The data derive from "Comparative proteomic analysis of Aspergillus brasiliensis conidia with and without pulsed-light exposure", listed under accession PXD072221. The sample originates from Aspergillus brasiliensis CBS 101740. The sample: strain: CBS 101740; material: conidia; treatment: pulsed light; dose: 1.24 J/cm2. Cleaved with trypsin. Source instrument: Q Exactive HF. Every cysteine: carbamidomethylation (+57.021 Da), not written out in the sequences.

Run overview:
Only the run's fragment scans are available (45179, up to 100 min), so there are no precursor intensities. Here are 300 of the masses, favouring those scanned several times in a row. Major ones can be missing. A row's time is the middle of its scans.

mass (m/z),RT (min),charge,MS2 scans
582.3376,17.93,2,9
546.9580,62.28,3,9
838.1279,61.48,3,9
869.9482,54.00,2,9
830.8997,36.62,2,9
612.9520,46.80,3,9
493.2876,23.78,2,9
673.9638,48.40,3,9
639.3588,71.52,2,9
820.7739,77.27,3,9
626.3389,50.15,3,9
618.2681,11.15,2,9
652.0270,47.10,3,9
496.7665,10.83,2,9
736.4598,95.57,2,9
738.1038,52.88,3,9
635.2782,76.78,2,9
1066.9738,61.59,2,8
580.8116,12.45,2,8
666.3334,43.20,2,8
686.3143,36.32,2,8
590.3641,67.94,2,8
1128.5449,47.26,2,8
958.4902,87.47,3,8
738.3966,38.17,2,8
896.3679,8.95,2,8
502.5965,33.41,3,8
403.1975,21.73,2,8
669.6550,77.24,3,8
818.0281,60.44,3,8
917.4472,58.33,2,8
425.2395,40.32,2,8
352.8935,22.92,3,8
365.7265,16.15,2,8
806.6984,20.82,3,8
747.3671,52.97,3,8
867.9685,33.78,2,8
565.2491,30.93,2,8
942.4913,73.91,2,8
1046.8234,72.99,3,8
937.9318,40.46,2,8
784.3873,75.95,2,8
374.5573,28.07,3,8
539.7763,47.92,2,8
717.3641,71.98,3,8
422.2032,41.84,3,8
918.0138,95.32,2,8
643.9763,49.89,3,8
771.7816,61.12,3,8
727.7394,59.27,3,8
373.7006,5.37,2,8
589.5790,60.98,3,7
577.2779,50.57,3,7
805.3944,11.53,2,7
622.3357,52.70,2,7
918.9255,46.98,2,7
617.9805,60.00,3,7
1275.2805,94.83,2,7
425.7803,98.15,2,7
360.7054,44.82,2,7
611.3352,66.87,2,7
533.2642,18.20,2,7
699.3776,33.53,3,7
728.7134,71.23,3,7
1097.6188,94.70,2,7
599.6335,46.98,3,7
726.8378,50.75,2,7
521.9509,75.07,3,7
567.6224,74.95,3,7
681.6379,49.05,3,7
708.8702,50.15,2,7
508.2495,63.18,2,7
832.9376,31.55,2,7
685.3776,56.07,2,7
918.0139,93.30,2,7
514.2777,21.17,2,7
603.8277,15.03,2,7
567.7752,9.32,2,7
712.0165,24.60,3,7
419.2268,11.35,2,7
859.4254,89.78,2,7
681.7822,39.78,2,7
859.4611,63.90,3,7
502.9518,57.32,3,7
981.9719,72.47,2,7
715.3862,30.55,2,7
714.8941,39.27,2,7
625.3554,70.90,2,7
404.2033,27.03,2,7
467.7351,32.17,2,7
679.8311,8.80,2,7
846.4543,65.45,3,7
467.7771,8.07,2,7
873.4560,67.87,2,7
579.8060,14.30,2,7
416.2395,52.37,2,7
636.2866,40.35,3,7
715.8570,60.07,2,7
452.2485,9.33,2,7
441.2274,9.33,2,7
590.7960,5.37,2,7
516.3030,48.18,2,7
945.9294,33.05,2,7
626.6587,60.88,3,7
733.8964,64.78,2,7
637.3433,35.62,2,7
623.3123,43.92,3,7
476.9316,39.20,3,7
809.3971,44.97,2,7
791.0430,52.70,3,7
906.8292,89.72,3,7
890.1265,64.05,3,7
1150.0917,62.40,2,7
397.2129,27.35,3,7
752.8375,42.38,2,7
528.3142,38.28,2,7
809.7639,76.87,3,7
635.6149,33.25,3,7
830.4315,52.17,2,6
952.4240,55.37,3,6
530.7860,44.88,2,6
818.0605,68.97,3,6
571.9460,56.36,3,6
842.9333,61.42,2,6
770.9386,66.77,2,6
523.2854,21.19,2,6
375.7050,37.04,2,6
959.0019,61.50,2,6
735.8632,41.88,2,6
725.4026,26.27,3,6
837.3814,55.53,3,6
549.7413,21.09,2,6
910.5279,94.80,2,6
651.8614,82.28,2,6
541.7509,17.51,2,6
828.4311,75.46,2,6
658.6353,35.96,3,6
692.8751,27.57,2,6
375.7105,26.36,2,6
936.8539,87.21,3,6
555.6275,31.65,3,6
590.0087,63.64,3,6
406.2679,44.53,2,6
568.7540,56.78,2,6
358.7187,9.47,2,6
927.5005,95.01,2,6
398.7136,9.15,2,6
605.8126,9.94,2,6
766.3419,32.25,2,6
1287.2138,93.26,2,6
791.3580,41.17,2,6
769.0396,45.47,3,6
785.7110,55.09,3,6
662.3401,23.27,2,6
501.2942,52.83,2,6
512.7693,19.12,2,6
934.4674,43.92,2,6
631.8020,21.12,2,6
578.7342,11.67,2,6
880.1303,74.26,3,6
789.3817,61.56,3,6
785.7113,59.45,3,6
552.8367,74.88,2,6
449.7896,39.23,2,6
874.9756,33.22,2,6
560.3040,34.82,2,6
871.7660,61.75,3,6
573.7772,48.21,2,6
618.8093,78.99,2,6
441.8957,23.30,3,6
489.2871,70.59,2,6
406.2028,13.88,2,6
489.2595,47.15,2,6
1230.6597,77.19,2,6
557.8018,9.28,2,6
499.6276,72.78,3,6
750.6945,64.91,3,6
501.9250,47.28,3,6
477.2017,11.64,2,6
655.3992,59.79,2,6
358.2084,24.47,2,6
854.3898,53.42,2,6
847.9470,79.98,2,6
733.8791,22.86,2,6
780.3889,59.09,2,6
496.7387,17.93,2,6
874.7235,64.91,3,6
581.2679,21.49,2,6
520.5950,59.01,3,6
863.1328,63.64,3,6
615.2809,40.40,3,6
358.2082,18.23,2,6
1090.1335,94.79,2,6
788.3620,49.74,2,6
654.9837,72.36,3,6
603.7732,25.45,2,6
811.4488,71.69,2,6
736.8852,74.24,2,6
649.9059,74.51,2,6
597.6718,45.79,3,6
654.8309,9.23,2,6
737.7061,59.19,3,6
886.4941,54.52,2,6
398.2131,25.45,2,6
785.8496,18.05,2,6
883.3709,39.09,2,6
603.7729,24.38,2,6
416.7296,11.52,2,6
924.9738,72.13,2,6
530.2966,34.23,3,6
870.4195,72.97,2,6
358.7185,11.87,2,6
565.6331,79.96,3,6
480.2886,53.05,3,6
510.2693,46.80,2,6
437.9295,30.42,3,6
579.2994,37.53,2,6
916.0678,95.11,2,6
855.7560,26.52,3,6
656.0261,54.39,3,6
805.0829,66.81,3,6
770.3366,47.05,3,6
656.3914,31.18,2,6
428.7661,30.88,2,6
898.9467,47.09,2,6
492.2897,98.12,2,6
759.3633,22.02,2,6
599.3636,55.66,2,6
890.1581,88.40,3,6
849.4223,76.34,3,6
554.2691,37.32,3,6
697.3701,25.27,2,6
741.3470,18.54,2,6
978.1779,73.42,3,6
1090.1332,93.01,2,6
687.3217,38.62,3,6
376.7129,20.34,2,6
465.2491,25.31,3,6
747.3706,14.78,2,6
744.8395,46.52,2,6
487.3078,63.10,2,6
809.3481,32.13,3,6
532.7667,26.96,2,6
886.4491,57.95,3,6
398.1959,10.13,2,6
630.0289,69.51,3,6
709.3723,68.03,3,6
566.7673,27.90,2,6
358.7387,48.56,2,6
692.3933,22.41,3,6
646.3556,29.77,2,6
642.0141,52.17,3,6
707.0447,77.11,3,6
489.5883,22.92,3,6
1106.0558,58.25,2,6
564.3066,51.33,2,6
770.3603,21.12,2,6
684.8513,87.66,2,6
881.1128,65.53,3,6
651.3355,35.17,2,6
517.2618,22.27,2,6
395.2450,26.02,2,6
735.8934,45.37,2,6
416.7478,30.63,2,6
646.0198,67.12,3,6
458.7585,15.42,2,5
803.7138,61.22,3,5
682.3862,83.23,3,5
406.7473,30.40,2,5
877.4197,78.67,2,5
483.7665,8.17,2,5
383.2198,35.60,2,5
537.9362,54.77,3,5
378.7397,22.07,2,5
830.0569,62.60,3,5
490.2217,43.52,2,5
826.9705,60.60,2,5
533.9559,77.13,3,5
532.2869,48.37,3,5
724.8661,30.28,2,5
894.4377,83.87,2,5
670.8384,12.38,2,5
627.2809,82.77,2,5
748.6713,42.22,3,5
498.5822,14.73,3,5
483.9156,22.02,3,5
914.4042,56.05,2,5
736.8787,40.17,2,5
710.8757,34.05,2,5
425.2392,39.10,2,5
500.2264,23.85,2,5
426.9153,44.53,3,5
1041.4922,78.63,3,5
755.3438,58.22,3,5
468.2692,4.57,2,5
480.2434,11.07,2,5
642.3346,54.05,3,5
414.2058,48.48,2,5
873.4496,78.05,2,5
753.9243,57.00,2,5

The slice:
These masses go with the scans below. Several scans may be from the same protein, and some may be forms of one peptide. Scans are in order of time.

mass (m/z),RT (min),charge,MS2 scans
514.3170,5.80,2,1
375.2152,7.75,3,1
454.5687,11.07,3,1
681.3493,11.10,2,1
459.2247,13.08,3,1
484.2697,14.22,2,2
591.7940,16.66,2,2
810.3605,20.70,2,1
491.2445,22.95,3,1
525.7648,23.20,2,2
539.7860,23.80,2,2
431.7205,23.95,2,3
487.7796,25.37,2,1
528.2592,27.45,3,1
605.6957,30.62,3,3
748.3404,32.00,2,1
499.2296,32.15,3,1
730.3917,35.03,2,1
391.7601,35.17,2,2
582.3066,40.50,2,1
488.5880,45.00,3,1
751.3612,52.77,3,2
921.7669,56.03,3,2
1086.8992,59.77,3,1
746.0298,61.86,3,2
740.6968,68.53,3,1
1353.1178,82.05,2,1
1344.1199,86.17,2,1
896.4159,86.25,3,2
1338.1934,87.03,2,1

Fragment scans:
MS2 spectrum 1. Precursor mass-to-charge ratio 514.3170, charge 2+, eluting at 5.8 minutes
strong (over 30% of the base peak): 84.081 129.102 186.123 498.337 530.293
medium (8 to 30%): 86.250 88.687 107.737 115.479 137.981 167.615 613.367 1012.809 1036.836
Fragment ions: 498.337 -> y4, 613.367 -> y5, 530.293 -> b5, 84.081 -> imm K-NH3
Leading candidate: TGKKDPILR (90%)

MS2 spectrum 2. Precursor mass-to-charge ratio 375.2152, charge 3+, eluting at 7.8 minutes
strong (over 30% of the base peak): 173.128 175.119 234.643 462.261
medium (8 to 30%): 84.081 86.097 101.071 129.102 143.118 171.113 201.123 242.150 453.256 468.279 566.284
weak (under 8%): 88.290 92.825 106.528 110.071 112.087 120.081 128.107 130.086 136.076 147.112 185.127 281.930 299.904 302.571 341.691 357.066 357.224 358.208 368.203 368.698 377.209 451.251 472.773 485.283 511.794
Fragment ions: 175.119 -> y1, 468.279 -> y3, 234.643 -> y3++, 341.691 -> y5++, 377.209 -> y6++, 462.261 -> y8++, 511.794 -> y9++, 201.123 -> b2, 451.251 -> y3-NH3, 566.284 -> y4-NH3, 368.203 -> y6-H2O++, 368.698 -> y6-NH3++, 453.256 -> y8-H2O++, 173.128 -> a2, 143.118 -> int(GI-CO), 171.113 -> int(GI), 185.127 -> int(IA), 242.150 -> int(GIA), 86.097 -> imm L/I, 110.071 -> imm H, 112.087 -> imm R-NH3
Leading candidate: TVGIAVDHRR (99%)

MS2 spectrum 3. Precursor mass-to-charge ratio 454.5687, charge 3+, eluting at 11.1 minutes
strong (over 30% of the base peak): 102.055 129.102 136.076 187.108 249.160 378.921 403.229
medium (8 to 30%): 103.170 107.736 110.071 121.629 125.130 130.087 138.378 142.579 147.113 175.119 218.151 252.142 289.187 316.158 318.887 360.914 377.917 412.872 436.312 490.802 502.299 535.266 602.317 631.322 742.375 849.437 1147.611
Fragment ions: 147.113 -> y1, 218.151 -> y2, 289.187 -> y3, 403.229 -> y4, 502.299 -> y5, 602.317 -> b6, 129.102 -> y1-H2O, 130.087 -> y1-NH3, 742.375 -> y7-H2O, 102.055 -> imm E
Leading candidate: KLDSSAEEVNAAK (99%)

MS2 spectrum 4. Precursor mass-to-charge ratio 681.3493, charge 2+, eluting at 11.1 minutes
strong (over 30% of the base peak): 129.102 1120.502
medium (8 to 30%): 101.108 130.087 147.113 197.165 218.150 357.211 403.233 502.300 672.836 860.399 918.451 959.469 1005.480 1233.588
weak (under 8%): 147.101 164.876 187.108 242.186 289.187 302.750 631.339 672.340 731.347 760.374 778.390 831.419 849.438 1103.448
Same neutral mass as scan 3, in a different charge state and at about the same time. Recurring here: that scan's y1, y2, y3, y4 and y5.
Fragment ions: 147.113 -> y1, 218.150 -> y2, 289.187 -> y3, 403.233 -> y4, 502.300 -> y5, 631.339 -> y6, 760.374 -> y7, 831.419 -> y8, 918.451 -> y9, 1005.480 -> y10, 1120.502 -> y11, 1233.588 -> y12, 242.186 -> b2, 357.211 -> b3, 731.347 -> b7, 860.399 -> b8, 959.469 -> b9, 129.102 -> y1-H2O, 130.087 -> y1-NH3, 101.108 -> a1, 672.340 -> precursor-H2O++, 672.836 -> precursor-NH3++
Leading candidate: KLDSSAEEVNAAK (99%)

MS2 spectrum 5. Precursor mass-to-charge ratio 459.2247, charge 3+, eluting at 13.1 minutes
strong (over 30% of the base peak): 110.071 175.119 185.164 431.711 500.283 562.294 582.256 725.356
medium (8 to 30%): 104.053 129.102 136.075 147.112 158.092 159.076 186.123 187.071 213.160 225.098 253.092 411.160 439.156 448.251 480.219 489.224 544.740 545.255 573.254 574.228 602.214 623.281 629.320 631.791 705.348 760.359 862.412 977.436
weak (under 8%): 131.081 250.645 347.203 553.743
Fragment ions: 175.119 -> y1, 347.203 -> y3, 448.251 -> y4, 562.294 -> y5, 725.356 -> y6, 862.412 -> y7, 431.711 -> y7++, 977.436 -> y8, 489.224 -> y8++, 553.743 -> y9++, 582.256 -> y10++, 631.791 -> y11++, 213.160 -> b2, 158.092 -> y1-NH3, 480.219 -> y8-H2O++, 544.740 -> y9-H2O++, 573.254 -> y10-H2O++, 623.281 -> y11-NH3++, 185.164 -> a2, 159.076 -> int(GE-CO), 187.071 -> int(GE), 225.098 -> int(DH-CO), 253.092 -> int(DH), 439.156 -> int(GEDH), 110.071 -> imm H, 136.075 -> imm Y
Leading candidate: IVGEDHYNTATR (99%)

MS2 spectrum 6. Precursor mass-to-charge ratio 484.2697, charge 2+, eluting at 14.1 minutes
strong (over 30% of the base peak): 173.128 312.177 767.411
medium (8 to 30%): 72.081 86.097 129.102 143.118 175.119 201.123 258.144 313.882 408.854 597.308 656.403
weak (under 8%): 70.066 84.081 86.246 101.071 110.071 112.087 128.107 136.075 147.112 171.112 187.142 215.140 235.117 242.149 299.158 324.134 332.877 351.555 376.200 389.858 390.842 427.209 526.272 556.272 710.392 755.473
Relative to scan 2, this peptide measures about 156.10 Da lighter. Recurring here: that scan's b2 and y1. Moved by the same mass, divided by the ion's charge: that scan's y3 to 312.177 (y2 here), y6++ to 299.158 (y5++ here).
Fragment ions: 175.119 -> y1, 312.177 -> y2, 526.272 -> y4, 597.308 -> y5, 299.158 -> y5++, 710.392 -> y6, 767.411 -> y7, 201.123 -> b2, 258.144 -> b3, 173.128 -> a2, 143.118 -> int(GI-CO), 171.112 -> int(GI), 242.149 -> int(GIA), 72.081 -> imm V, 86.097 -> imm L/I, 110.071 -> imm H, 112.087 -> imm R-NH3
Leading candidate: TVGIAVDHR (99%)

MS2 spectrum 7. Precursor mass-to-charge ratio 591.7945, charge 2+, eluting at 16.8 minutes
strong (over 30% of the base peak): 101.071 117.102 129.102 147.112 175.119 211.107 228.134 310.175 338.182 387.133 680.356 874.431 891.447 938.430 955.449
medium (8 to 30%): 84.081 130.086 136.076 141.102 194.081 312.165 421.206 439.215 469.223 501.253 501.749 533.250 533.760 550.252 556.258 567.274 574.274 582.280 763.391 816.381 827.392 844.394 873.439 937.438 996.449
Fragment ions: 147.112 -> y1, 310.175 -> y2, 439.215 -> y3, 567.274 -> y4, 680.356 -> y5, 827.392 -> y6, 955.449 -> y7, 228.134 -> b2, 129.102 -> y1-H2O, 130.086 -> y1-NH3, 421.206 -> y3-H2O, 550.252 -> y4-NH3, 763.391 -> y6-CH4SO, 891.447 -> y7-CH4SO, 937.438 -> y7-H2O, 938.430 -> y7-NH3, 469.223 -> y7-H2O++, 533.250 -> y8-H2O++, 211.107 -> b2-NH3, 338.182 -> b3-H2O, 84.081 -> imm K-NH3, 101.071 -> imm Q, 136.076 -> imm Y
Leading candidate: VQQM(ox)LQEYK (99%)

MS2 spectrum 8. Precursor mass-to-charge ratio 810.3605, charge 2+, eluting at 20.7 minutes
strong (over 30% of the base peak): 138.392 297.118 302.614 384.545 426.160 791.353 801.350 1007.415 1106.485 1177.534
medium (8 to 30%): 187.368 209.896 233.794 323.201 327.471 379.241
Fragment ions: 791.353 -> y7, 1007.415 -> y9, 1106.485 -> y10, 1177.534 -> y11, 297.118 -> b3-NH3, 426.160 -> b4-NH3, 801.350 -> precursor-H2O++
Leading candidate: QANEAVTDDVGESER (90%)

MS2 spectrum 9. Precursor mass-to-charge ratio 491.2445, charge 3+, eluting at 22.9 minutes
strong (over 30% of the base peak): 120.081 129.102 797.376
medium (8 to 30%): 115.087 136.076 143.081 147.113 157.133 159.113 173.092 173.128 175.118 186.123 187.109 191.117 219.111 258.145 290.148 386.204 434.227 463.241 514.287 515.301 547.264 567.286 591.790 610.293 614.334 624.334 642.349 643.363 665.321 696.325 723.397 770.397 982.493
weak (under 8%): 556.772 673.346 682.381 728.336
Fragment ions: 175.118 -> y1, 567.286 -> y5, 696.325 -> y6, 797.376 -> y7, 463.241 -> y8++, 982.493 -> y9, 591.790 -> y11++, 665.321 -> y12++, 143.081 -> b2, 290.148 -> b3, 547.264 -> y10-H2O++, 115.087 -> a2, 186.123 -> int(GK), 191.117 -> int(AF-CO), 219.111 -> int(AF), 386.204 -> int(AEGK), 120.081 -> imm F
Leading candidate: AAFAEGKTEGFTSR (99%)

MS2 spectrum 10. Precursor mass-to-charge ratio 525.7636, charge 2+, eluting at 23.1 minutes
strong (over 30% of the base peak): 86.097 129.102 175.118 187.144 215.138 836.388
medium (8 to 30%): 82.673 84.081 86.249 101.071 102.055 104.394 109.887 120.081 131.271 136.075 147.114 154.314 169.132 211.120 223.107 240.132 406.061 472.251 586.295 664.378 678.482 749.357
Fragment ions: 175.118 -> y1, 472.251 -> y4, 586.295 -> y5, 749.357 -> y6, 836.388 -> y7, 215.138 -> b2, 187.144 -> a2, 86.097 -> imm L/I, 102.055 -> imm E, 136.075 -> imm Y
Leading candidate: TLSYNPAER (99%)

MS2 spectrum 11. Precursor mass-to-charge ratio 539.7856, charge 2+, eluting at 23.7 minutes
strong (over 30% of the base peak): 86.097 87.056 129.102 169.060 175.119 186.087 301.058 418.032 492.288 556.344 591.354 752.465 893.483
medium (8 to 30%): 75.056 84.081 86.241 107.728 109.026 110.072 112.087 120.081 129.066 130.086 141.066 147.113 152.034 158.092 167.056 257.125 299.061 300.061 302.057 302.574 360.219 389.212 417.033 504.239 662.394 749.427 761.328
Fragment ions: 175.119 -> y1, 492.288 -> y4, 591.354 -> y5, 662.394 -> y6, 749.427 -> y7, 893.483 -> y9, 186.087 -> b2, 169.060 -> b2-NH3, 158.092 -> a2, 112.087 -> imm R-NH3, 120.081 -> imm F
Leading candidate: GQGSSAVFVAR (99%)

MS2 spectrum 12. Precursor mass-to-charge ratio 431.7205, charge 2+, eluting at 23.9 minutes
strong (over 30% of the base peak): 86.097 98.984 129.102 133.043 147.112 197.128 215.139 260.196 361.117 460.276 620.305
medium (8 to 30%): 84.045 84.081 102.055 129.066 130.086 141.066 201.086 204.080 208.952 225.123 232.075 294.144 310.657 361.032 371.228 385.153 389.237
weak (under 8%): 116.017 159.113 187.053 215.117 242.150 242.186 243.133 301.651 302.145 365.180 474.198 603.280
Fragment ions: 147.112 -> y1, 260.196 -> y2, 389.237 -> y3, 460.276 -> y4, 474.198 -> b5, 129.102 -> y1-H2O, 130.086 -> y1-NH3, 242.186 -> y2-H2O, 371.228 -> y3-H2O, 385.153 -> b4-H2O, 102.055 -> a1, 84.045 -> imm E-H2O, 84.081 -> imm K-NH3, 86.097 -> imm L/I
Leading candidate: EMAAAELK (80%)

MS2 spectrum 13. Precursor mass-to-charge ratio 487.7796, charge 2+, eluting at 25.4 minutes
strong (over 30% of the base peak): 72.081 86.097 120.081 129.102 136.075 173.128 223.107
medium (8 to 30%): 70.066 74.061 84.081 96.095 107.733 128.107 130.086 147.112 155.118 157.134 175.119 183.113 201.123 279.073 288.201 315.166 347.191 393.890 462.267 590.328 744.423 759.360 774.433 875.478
Fragment ions: 147.112 -> y1, 347.191 -> y3, 774.433 -> y7, 875.478 -> y8, 201.123 -> b2, 129.102 -> y1-H2O, 130.086 -> y1-NH3, 183.113 -> b2-H2O, 173.128 -> a2, 315.166 -> int(SNL), 72.081 -> imm V, 74.061 -> imm T, 84.081 -> imm K-NH3, 86.097 -> imm L/I
Leading candidate: VTSNLLAEK (98%)

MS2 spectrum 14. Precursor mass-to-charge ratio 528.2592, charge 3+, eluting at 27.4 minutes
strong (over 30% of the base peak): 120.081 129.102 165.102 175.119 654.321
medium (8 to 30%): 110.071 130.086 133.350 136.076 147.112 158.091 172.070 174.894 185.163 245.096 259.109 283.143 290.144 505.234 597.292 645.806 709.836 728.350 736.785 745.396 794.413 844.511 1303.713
Fragment ions: 175.119 -> y1, 290.144 -> y2, 505.234 -> y8++, 597.292 -> y10++, 654.321 -> y11++, 158.091 -> y1-NH3, 645.806 -> y11-NH3++, 709.836 -> y12-NH3++, 259.109 -> b2-NH3, 120.081 -> imm F, 136.076 -> imm Y
Leading candidate: FQNAIYRGDVEDR (90%)

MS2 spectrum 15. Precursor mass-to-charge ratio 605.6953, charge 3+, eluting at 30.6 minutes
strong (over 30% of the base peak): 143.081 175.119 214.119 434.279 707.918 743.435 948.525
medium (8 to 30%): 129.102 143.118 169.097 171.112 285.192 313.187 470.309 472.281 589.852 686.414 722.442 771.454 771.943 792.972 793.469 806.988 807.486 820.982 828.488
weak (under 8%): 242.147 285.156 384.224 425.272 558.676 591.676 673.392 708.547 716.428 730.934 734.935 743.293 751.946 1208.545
Fragment ions: 175.119 -> y1, 470.309 -> y4, 434.279 -> y7++, 589.852 -> y10++, 716.428 -> y12++, 751.946 -> y13++, 143.081 -> b2, 214.119 -> b3, 313.187 -> b4, 384.224 -> b5, 948.525 -> b10, 673.392 -> b13++, 771.454 -> b15++, 820.982 -> b16++, 707.918 -> y12-NH3++, 743.435 -> y13-NH3++, 792.972 -> y14-NH3++, 828.488 -> y15-NH3++, 285.192 -> a4, 143.118 -> int(AV-CO), 169.097 -> int(AP), 171.112 -> int(AV), 242.147 -> int(QL), 793.469 -> y14-NH3++ M+1
Leading candidate: AAAVAPRPVDQLRPVVR (99%)

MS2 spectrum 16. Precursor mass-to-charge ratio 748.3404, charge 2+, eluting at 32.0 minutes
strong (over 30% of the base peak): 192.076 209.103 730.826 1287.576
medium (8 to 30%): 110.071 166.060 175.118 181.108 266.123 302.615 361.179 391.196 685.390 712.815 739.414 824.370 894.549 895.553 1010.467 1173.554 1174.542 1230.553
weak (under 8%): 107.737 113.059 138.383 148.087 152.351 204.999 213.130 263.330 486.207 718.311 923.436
Fragment ions: 175.118 -> y1, 361.179 -> y3, 824.370 -> y7, 923.436 -> y8, 1010.467 -> y9, 1230.553 -> y11, 1287.576 -> y12, 712.815 -> y13++, 209.103 -> b2, 266.123 -> b3, 486.207 -> b5, 181.108 -> a2, 110.071 -> imm H
Leading candidate: AHGGYSVFCGVGER (99%)

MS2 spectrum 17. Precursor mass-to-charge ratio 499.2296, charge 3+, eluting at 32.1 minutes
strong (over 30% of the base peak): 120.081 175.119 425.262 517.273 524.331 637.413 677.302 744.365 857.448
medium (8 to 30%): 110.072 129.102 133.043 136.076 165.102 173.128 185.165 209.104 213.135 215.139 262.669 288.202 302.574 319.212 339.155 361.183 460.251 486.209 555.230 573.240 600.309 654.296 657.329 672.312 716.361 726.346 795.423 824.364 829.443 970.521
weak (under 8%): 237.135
Same neutral mass as scan 16, in a different charge state and at about the same time. The peaks in common include that scan's b2, b5, y1, y3 and y7.
Fragment ions: 175.119 -> y1, 361.183 -> y3, 460.251 -> y4, 517.273 -> y5, 677.302 -> y6, 339.155 -> y6++, 824.364 -> y7, 209.104 -> b2, 486.209 -> b5, 573.240 -> b6, 672.312 -> b7, 555.230 -> b6-H2O, 654.296 -> b7-H2O, 110.072 -> imm H, 120.081 -> imm F, 133.043 -> imm C(cam), 136.076 -> imm Y
Leading candidate: AHGGYSVFCGVGER (99%)
Apparently also in the isolation window: TRQVDGSLLVHIR (3+, m/z 498.62): 288.202 -> y2, 425.262 -> y3, 524.331 -> y4, 600.309 -> b5, 637.413 -> y5, 657.329 -> b6, 744.365 -> b7, 857.448 -> b8

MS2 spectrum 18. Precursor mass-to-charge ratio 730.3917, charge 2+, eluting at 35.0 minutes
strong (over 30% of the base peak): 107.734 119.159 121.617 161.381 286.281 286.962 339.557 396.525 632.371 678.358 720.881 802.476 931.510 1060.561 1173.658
Fragment ions: 632.371 -> y5, 802.476 -> y7, 931.510 -> y8, 1060.561 -> y9
Leading candidate: NATLEEAVTEVKR (90%)

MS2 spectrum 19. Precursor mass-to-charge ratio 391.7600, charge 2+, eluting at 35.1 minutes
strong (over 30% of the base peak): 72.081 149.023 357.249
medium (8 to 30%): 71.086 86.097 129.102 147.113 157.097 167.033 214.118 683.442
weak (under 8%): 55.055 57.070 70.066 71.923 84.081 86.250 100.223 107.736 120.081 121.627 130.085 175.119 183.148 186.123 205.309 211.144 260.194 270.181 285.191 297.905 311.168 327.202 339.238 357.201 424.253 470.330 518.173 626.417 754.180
Fragment ions: 147.113 -> y1, 260.194 -> y2, 357.249 -> y3, 470.330 -> y4, 626.417 -> y6, 683.442 -> y7, 157.097 -> b2, 214.118 -> b3, 130.085 -> y1-NH3, 339.238 -> y3-H2O, 129.102 -> a2, 186.123 -> a3, 183.148 -> int(LP-CO), 211.144 -> int(LP), 270.181 -> int(GVL), 327.202 -> int(GGVL), 70.066 -> imm P, 72.081 -> imm V, 84.081 -> imm K-NH3, 86.097 -> imm L/I
Leading candidate: VGGVLPIK (99%)

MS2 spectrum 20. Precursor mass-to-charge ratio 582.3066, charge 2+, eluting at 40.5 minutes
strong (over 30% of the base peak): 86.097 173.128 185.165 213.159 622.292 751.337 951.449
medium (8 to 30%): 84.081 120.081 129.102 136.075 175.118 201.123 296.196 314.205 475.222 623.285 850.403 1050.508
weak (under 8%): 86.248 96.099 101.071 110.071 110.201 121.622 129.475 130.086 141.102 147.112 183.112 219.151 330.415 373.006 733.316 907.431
Fragment ions: 175.118 -> y1, 475.222 -> y4, 622.292 -> y5, 751.337 -> y6, 850.403 -> y7, 951.449 -> y8, 1050.508 -> y9, 213.159 -> b2, 314.205 -> b3, 296.196 -> b3-H2O, 185.165 -> a2, 173.128 -> int(VT-CO), 183.112 -> int(VT-H2O), 201.123 -> int(VT), 86.097 -> imm L/I, 120.081 -> imm F
Leading candidate: IVTVEFGNER (99%)

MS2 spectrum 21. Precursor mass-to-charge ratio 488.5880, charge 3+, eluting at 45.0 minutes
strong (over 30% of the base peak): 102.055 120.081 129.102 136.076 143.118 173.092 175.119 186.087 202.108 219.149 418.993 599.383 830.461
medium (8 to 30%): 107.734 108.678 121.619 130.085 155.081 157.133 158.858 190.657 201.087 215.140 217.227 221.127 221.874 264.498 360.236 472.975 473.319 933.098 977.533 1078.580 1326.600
Fragment ions: 175.119 -> y1, 360.236 -> y3, 473.319 -> y4, 830.461 -> y7, 977.533 -> y8, 1078.580 -> y9, 201.087 -> b2, 173.092 -> a2, 102.055 -> imm E, 120.081 -> imm F
Leading candidate: AEGQTFEDLIGKR (99%)

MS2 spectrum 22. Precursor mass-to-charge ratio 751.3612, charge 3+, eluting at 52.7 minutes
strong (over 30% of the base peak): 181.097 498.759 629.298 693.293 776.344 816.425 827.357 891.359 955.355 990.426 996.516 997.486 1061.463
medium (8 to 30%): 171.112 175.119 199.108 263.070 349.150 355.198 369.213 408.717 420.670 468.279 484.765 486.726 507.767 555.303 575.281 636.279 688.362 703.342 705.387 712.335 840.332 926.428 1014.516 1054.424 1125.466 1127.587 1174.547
Fragment ions: 175.119 -> y1, 636.279 -> y5, 693.293 -> y6, 840.332 -> y7, 420.670 -> y7++, 955.355 -> y8, 1054.424 -> y9, 1125.466 -> y10, 369.213 -> b4, 468.279 -> b5, 688.362 -> b7, 816.425 -> b8, 1014.516 -> b10, 1127.587 -> b11, 629.298 -> y6-CH4SO, 891.359 -> y8-CH4SO, 990.426 -> y9-CH4SO, 1174.547 -> y11-CH4SO, 1061.463 -> y20-NH3++, 996.516 -> b10-H2O, 997.486 -> b10-NH3, 171.112 -> int(AV), 181.097 -> int(PT-H2O), 199.108 -> int(PT), 263.070 -> int(DM(ox)), 349.150 -> int(GYQ), 355.198 -> int(PSAV), 575.281 -> int(PSAVGY)
Leading candidate: IPSAVGYQPTLAVDM(ox)GGM(ox)QER (98%)

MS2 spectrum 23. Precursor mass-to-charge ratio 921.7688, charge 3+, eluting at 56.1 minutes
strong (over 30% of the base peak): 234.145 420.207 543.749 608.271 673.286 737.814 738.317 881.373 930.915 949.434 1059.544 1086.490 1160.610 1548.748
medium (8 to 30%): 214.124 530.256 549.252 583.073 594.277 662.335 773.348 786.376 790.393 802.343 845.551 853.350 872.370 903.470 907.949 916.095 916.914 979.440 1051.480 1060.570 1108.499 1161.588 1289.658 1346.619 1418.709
Fragment ions: 234.145 -> y2, 420.207 -> y4, 549.252 -> y5, 662.335 -> y6, 790.393 -> y7, 903.470 -> y8, 1160.610 -> y11, 1289.658 -> y12, 1548.748 -> y14, 673.286 -> b6, 786.376 -> b7, 949.434 -> b8, 1086.490 -> b9, 543.749 -> b9++, 608.271 -> b10++, 737.814 -> b12++, 802.343 -> b13++, 881.373 -> b15++, 930.915 -> b16++, 1051.480 -> b18++, 872.370 -> b15-H2O++, 916.095 -> precursor-NH3+++, 738.317 -> b12++ M+1
Leading candidate: TREGNDLYHEMQETGVIQLEGESK (99%)

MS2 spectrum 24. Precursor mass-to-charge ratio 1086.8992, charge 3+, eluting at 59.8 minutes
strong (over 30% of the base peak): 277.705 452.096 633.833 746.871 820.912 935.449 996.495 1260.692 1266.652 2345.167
Fragment ions: 1260.692 -> y12, 996.495 -> y18++, 1266.652 -> b11, 633.833 -> b11++, 746.871 -> b13++, 935.449 -> b16++
Leading candidate: ADKFRPIHTEAPEFTEQSTEAEILVTGIK picked at isotope +1 (60%)

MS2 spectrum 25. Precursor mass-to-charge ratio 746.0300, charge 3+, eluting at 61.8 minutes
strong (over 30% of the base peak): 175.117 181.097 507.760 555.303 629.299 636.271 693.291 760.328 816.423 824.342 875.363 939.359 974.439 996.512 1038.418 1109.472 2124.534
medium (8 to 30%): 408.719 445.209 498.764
Compared with scan 22, the neutral mass is about 15.99 Da lighter. Shared peaks include scan 22's b8, y1, y5 and y6. Moved by the same mass: that scan's y7 to 824.342, y8 to 939.359, y9 to 1038.418, y10 to 1109.472.
Fragment ions: 175.117 -> y1, 636.271 -> y5, 693.291 -> y6, 824.342 -> y7, 939.359 -> y8, 1038.418 -> y9, 1109.472 -> y10, 816.423 -> b8, 629.299 -> y6-CH4SO, 875.363 -> y8-CH4SO, 996.512 -> b10-H2O
Leading candidate: IPSAVGYQPTLAVDMGGM(ox)QER (90%)

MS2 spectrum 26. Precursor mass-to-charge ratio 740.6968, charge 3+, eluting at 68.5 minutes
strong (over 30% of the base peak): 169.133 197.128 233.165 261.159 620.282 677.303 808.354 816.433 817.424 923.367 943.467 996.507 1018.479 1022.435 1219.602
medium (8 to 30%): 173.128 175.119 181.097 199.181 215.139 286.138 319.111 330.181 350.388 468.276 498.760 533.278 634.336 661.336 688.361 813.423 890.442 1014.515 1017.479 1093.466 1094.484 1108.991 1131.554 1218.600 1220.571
Relative to scan 25, this peptide measures about 16.00 Da lighter. Shared peaks include that scan's b8 and y1. Moved by the same mass: scan 25's y5 to 620.282, y6 to 677.303, y7 to 808.354, y8 to 923.367, y9 to 1022.435.
Fragment ions: 175.119 -> y1, 620.282 -> y5, 677.303 -> y6, 808.354 -> y7, 923.367 -> y8, 1022.435 -> y9, 1093.466 -> y10, 468.276 -> b5, 688.361 -> b7, 816.433 -> b8, 1014.515 -> b10, 996.507 -> b10-H2O, 197.128 -> int(TL-H2O), 215.139 -> int(TL), 286.138 -> int(AVD)
Leading candidate: IPSAVGYQPTLAVDMGGMQER (99%)

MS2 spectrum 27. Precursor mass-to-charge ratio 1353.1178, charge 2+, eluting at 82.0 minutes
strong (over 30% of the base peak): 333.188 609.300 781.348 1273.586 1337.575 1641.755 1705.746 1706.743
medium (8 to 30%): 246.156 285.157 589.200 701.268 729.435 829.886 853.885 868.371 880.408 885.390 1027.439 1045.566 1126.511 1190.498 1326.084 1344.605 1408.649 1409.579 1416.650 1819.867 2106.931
Fragment ions: 246.156 -> y2, 333.188 -> y3, 609.300 -> y5, 781.348 -> y7, 880.408 -> y8, 1027.439 -> y9, 1190.498 -> y10, 1337.575 -> y11, 1705.746 -> y15, 885.390 -> b9, 1126.511 -> y10-CH4SO, 1273.586 -> y11-CH4SO, 1641.755 -> y15-CH4SO, 868.371 -> b9-NH3, 285.157 -> int(ING), 1706.743 -> y15 M+1
Leading candidate: AIINGEGDDLPEAAFYM(ox)VGDFESAR picked at isotope +2 (90%)

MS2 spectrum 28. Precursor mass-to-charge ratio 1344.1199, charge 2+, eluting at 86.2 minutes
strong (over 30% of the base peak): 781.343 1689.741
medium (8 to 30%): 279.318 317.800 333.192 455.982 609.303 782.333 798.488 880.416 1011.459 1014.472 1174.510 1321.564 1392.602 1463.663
Fragment ions: 333.192 -> y3, 609.303 -> y5, 781.343 -> y7, 880.416 -> y8, 1011.459 -> y9, 1174.510 -> y10, 1321.564 -> y11, 1392.602 -> y12, 1463.663 -> y13, 1689.741 -> y15
Leading candidate: AIINGEGDDLPEAAFYMVGDFESAR (90%)

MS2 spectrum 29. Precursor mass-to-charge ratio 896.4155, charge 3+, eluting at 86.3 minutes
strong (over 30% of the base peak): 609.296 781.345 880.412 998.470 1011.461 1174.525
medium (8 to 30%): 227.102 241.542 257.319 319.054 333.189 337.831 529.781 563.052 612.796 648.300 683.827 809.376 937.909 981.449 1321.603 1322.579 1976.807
Same neutral mass as scan 28, in a different charge state and at about the same time. Recurring here: scan 28's y3, y5, y7, y8, y9 and y10.
Fragment ions: 333.189 -> y3, 609.296 -> y5, 781.345 -> y7, 880.412 -> y8, 1011.461 -> y9, 1174.525 -> y10, 1321.603 -> y11, 998.470 -> b10, 981.449 -> b10-NH3, 227.102 -> int(PE)
Leading candidate: AIINGEGDDLPEAAFYMVGDFESAR (90%)

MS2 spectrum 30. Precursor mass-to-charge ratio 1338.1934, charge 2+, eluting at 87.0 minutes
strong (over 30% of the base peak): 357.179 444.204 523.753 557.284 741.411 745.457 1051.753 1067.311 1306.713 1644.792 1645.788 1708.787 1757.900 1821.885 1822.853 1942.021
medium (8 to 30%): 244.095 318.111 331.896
Fragment ions: 745.457 -> y6, 1708.787 -> y15, 1821.885 -> y16, 444.204 -> b4, 557.284 -> b5, 741.411 -> b7, 1644.792 -> y15-CH4SO, 1645.788 -> y15-CH4SO M+1
Leading candidate: SLQDIIAILGM(ox)DELSEADKLTVER (90%)

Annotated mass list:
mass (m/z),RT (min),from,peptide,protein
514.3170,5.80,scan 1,TGKKDPILR,Vacuolar protein sorting-associated protein 17 (A0A1L9UAB8)
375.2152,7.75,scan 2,TVGIAVDHRR,60S ribosomal protein L13 (A0A1L9UYP9)
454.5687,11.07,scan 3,KLDSSAEEVNAAK,60S ribosomal protein L13 (A0A1L9UYP9)
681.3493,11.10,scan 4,KLDSSAEEVNAAK,60S ribosomal protein L13 (A0A1L9UYP9)
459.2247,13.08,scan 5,IVGEDHYNTATR,ATP synthase subunit beta (A0A1L9UZR1)
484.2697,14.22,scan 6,TVGIAVDHR,60S ribosomal protein L13 (A0A1L9UYP9)
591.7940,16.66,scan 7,VQQM(ox)LQEYK,ATP synthase subunit beta (A0A1L9UZR1)
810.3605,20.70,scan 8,QANEAVTDDVGESER,dihydroneopterin aldolase (A0A1L9UK33)
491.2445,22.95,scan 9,AAFAEGKTEGFTSR,60S ribosomal protein L13 (A0A1L9UYP9)
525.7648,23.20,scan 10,TLSYNPAER,Coatomer subunit alpha (A0A1L9UK38)
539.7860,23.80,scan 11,GQGSSAVFVAR,Coatomer subunit alpha (A0A1L9UK38)
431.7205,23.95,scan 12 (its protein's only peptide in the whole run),EMAAAELK (uncertain),"Aminoglycoside phosphotransferase domain-containing protein (A0A1L9UMQ8), if the peptide is right (rests on one peptide)"
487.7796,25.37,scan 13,VTSNLLAEK,Vacuolar protein sorting-associated protein 17 (A0A1L9UAB8)
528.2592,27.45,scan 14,FQNAIYRGDVEDR,Coatomer subunit alpha (A0A1L9UK38)
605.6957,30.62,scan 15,AAAVAPRPVDQLRPVVR,60S ribosomal protein L13 (A0A1L9UYP9)
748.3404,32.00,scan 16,AHGGYSVFCGVGER,ATP synthase subunit beta (A0A1L9UZR1)
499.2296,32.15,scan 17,AHGGYSVFCGVGER,ATP synthase subunit beta (A0A1L9UZR1)
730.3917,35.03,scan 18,NATLEEAVTEVKR,60S ribosomal protein L13 (A0A1L9UYP9)
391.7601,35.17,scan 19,VGGVLPIK,60S ribosomal protein L13 (A0A1L9UYP9)
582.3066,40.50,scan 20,IVTVEFGNER,dihydroneopterin aldolase (A0A1L9UK33)
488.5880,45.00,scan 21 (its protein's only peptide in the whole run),AEGQTFEDLIGKR,Xylulose kinase (A0A1L9ULA2) (rests on one peptide)
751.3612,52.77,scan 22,IPSAVGYQPTLAVDM(ox)GGM(ox)QER,ATP synthase subunit beta (A0A1L9UZR1)
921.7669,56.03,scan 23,TREGNDLYHEMQETGVIQLEGESK,ATP synthase subunit beta (A0A1L9UZR1)
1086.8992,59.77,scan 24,ADKFRPIHTEAPEFTEQSTEAEILVTGIK picked at isotope +1 (uncertain),"ATP synthase subunit beta (A0A1L9UZR1), if the peptide is right"
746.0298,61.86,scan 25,IPSAVGYQPTLAVDMGGM(ox)QER,ATP synthase subunit beta (A0A1L9UZR1)
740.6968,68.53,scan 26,IPSAVGYQPTLAVDMGGMQER,ATP synthase subunit beta (A0A1L9UZR1)
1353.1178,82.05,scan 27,AIINGEGDDLPEAAFYM(ox)VGDFESAR picked at isotope +2,ATP synthase subunit beta (A0A1L9UZR1)
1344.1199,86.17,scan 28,AIINGEGDDLPEAAFYMVGDFESAR,ATP synthase subunit beta (A0A1L9UZR1)
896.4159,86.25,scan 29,AIINGEGDDLPEAAFYMVGDFESAR,ATP synthase subunit beta (A0A1L9UZR1)
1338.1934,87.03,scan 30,SLQDIIAILGM(ox)DELSEADKLTVER,ATP synthase subunit beta (A0A1L9UZR1)

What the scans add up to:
- Scans 1 and 13: 2 peptides of Vacuolar protein sorting-associated protein 17 (ASPBRDRAFT_46828, A0A1L9UAB8). These scans cover residues 137-145 and 434-442 of its 590 residues.
- Scans 2, 3, 4, 6, 9, 15, 18 and 19: 7 peptides of 60S ribosomal protein L13 (ASPBRDRAFT_49821, A0A1L9UYP9). These scans cover residues 43-59, 92-101 and 135-182 of its 225 residues.
- Scans 5, 7, 16, 17, 22, 23, 25, 26, 27, 28, 29 and 30: 7 peptides of ATP synthase subunit beta (ASPBRDRAFT_228390, A0A1L9UZR1). These scans cover residues 214-251, 312-332, 399-443 and 480-504 of its 518 residues. Scan 24 may belong here too.
- Scans 8 and 20: 2 peptides of dihydroneopterin aldolase (ASPBRDRAFT_125285, A0A1L9UK33). These scans cover residues 210-224 and 308-317 of its 350 residues.
- Scans 10, 11 and 14: 3 peptides of Coatomer subunit alpha (ASPBRDRAFT_196184, A0A1L9UK38). These scans cover residues 381-389, 423-433 and 745-757 of its 1212 residues.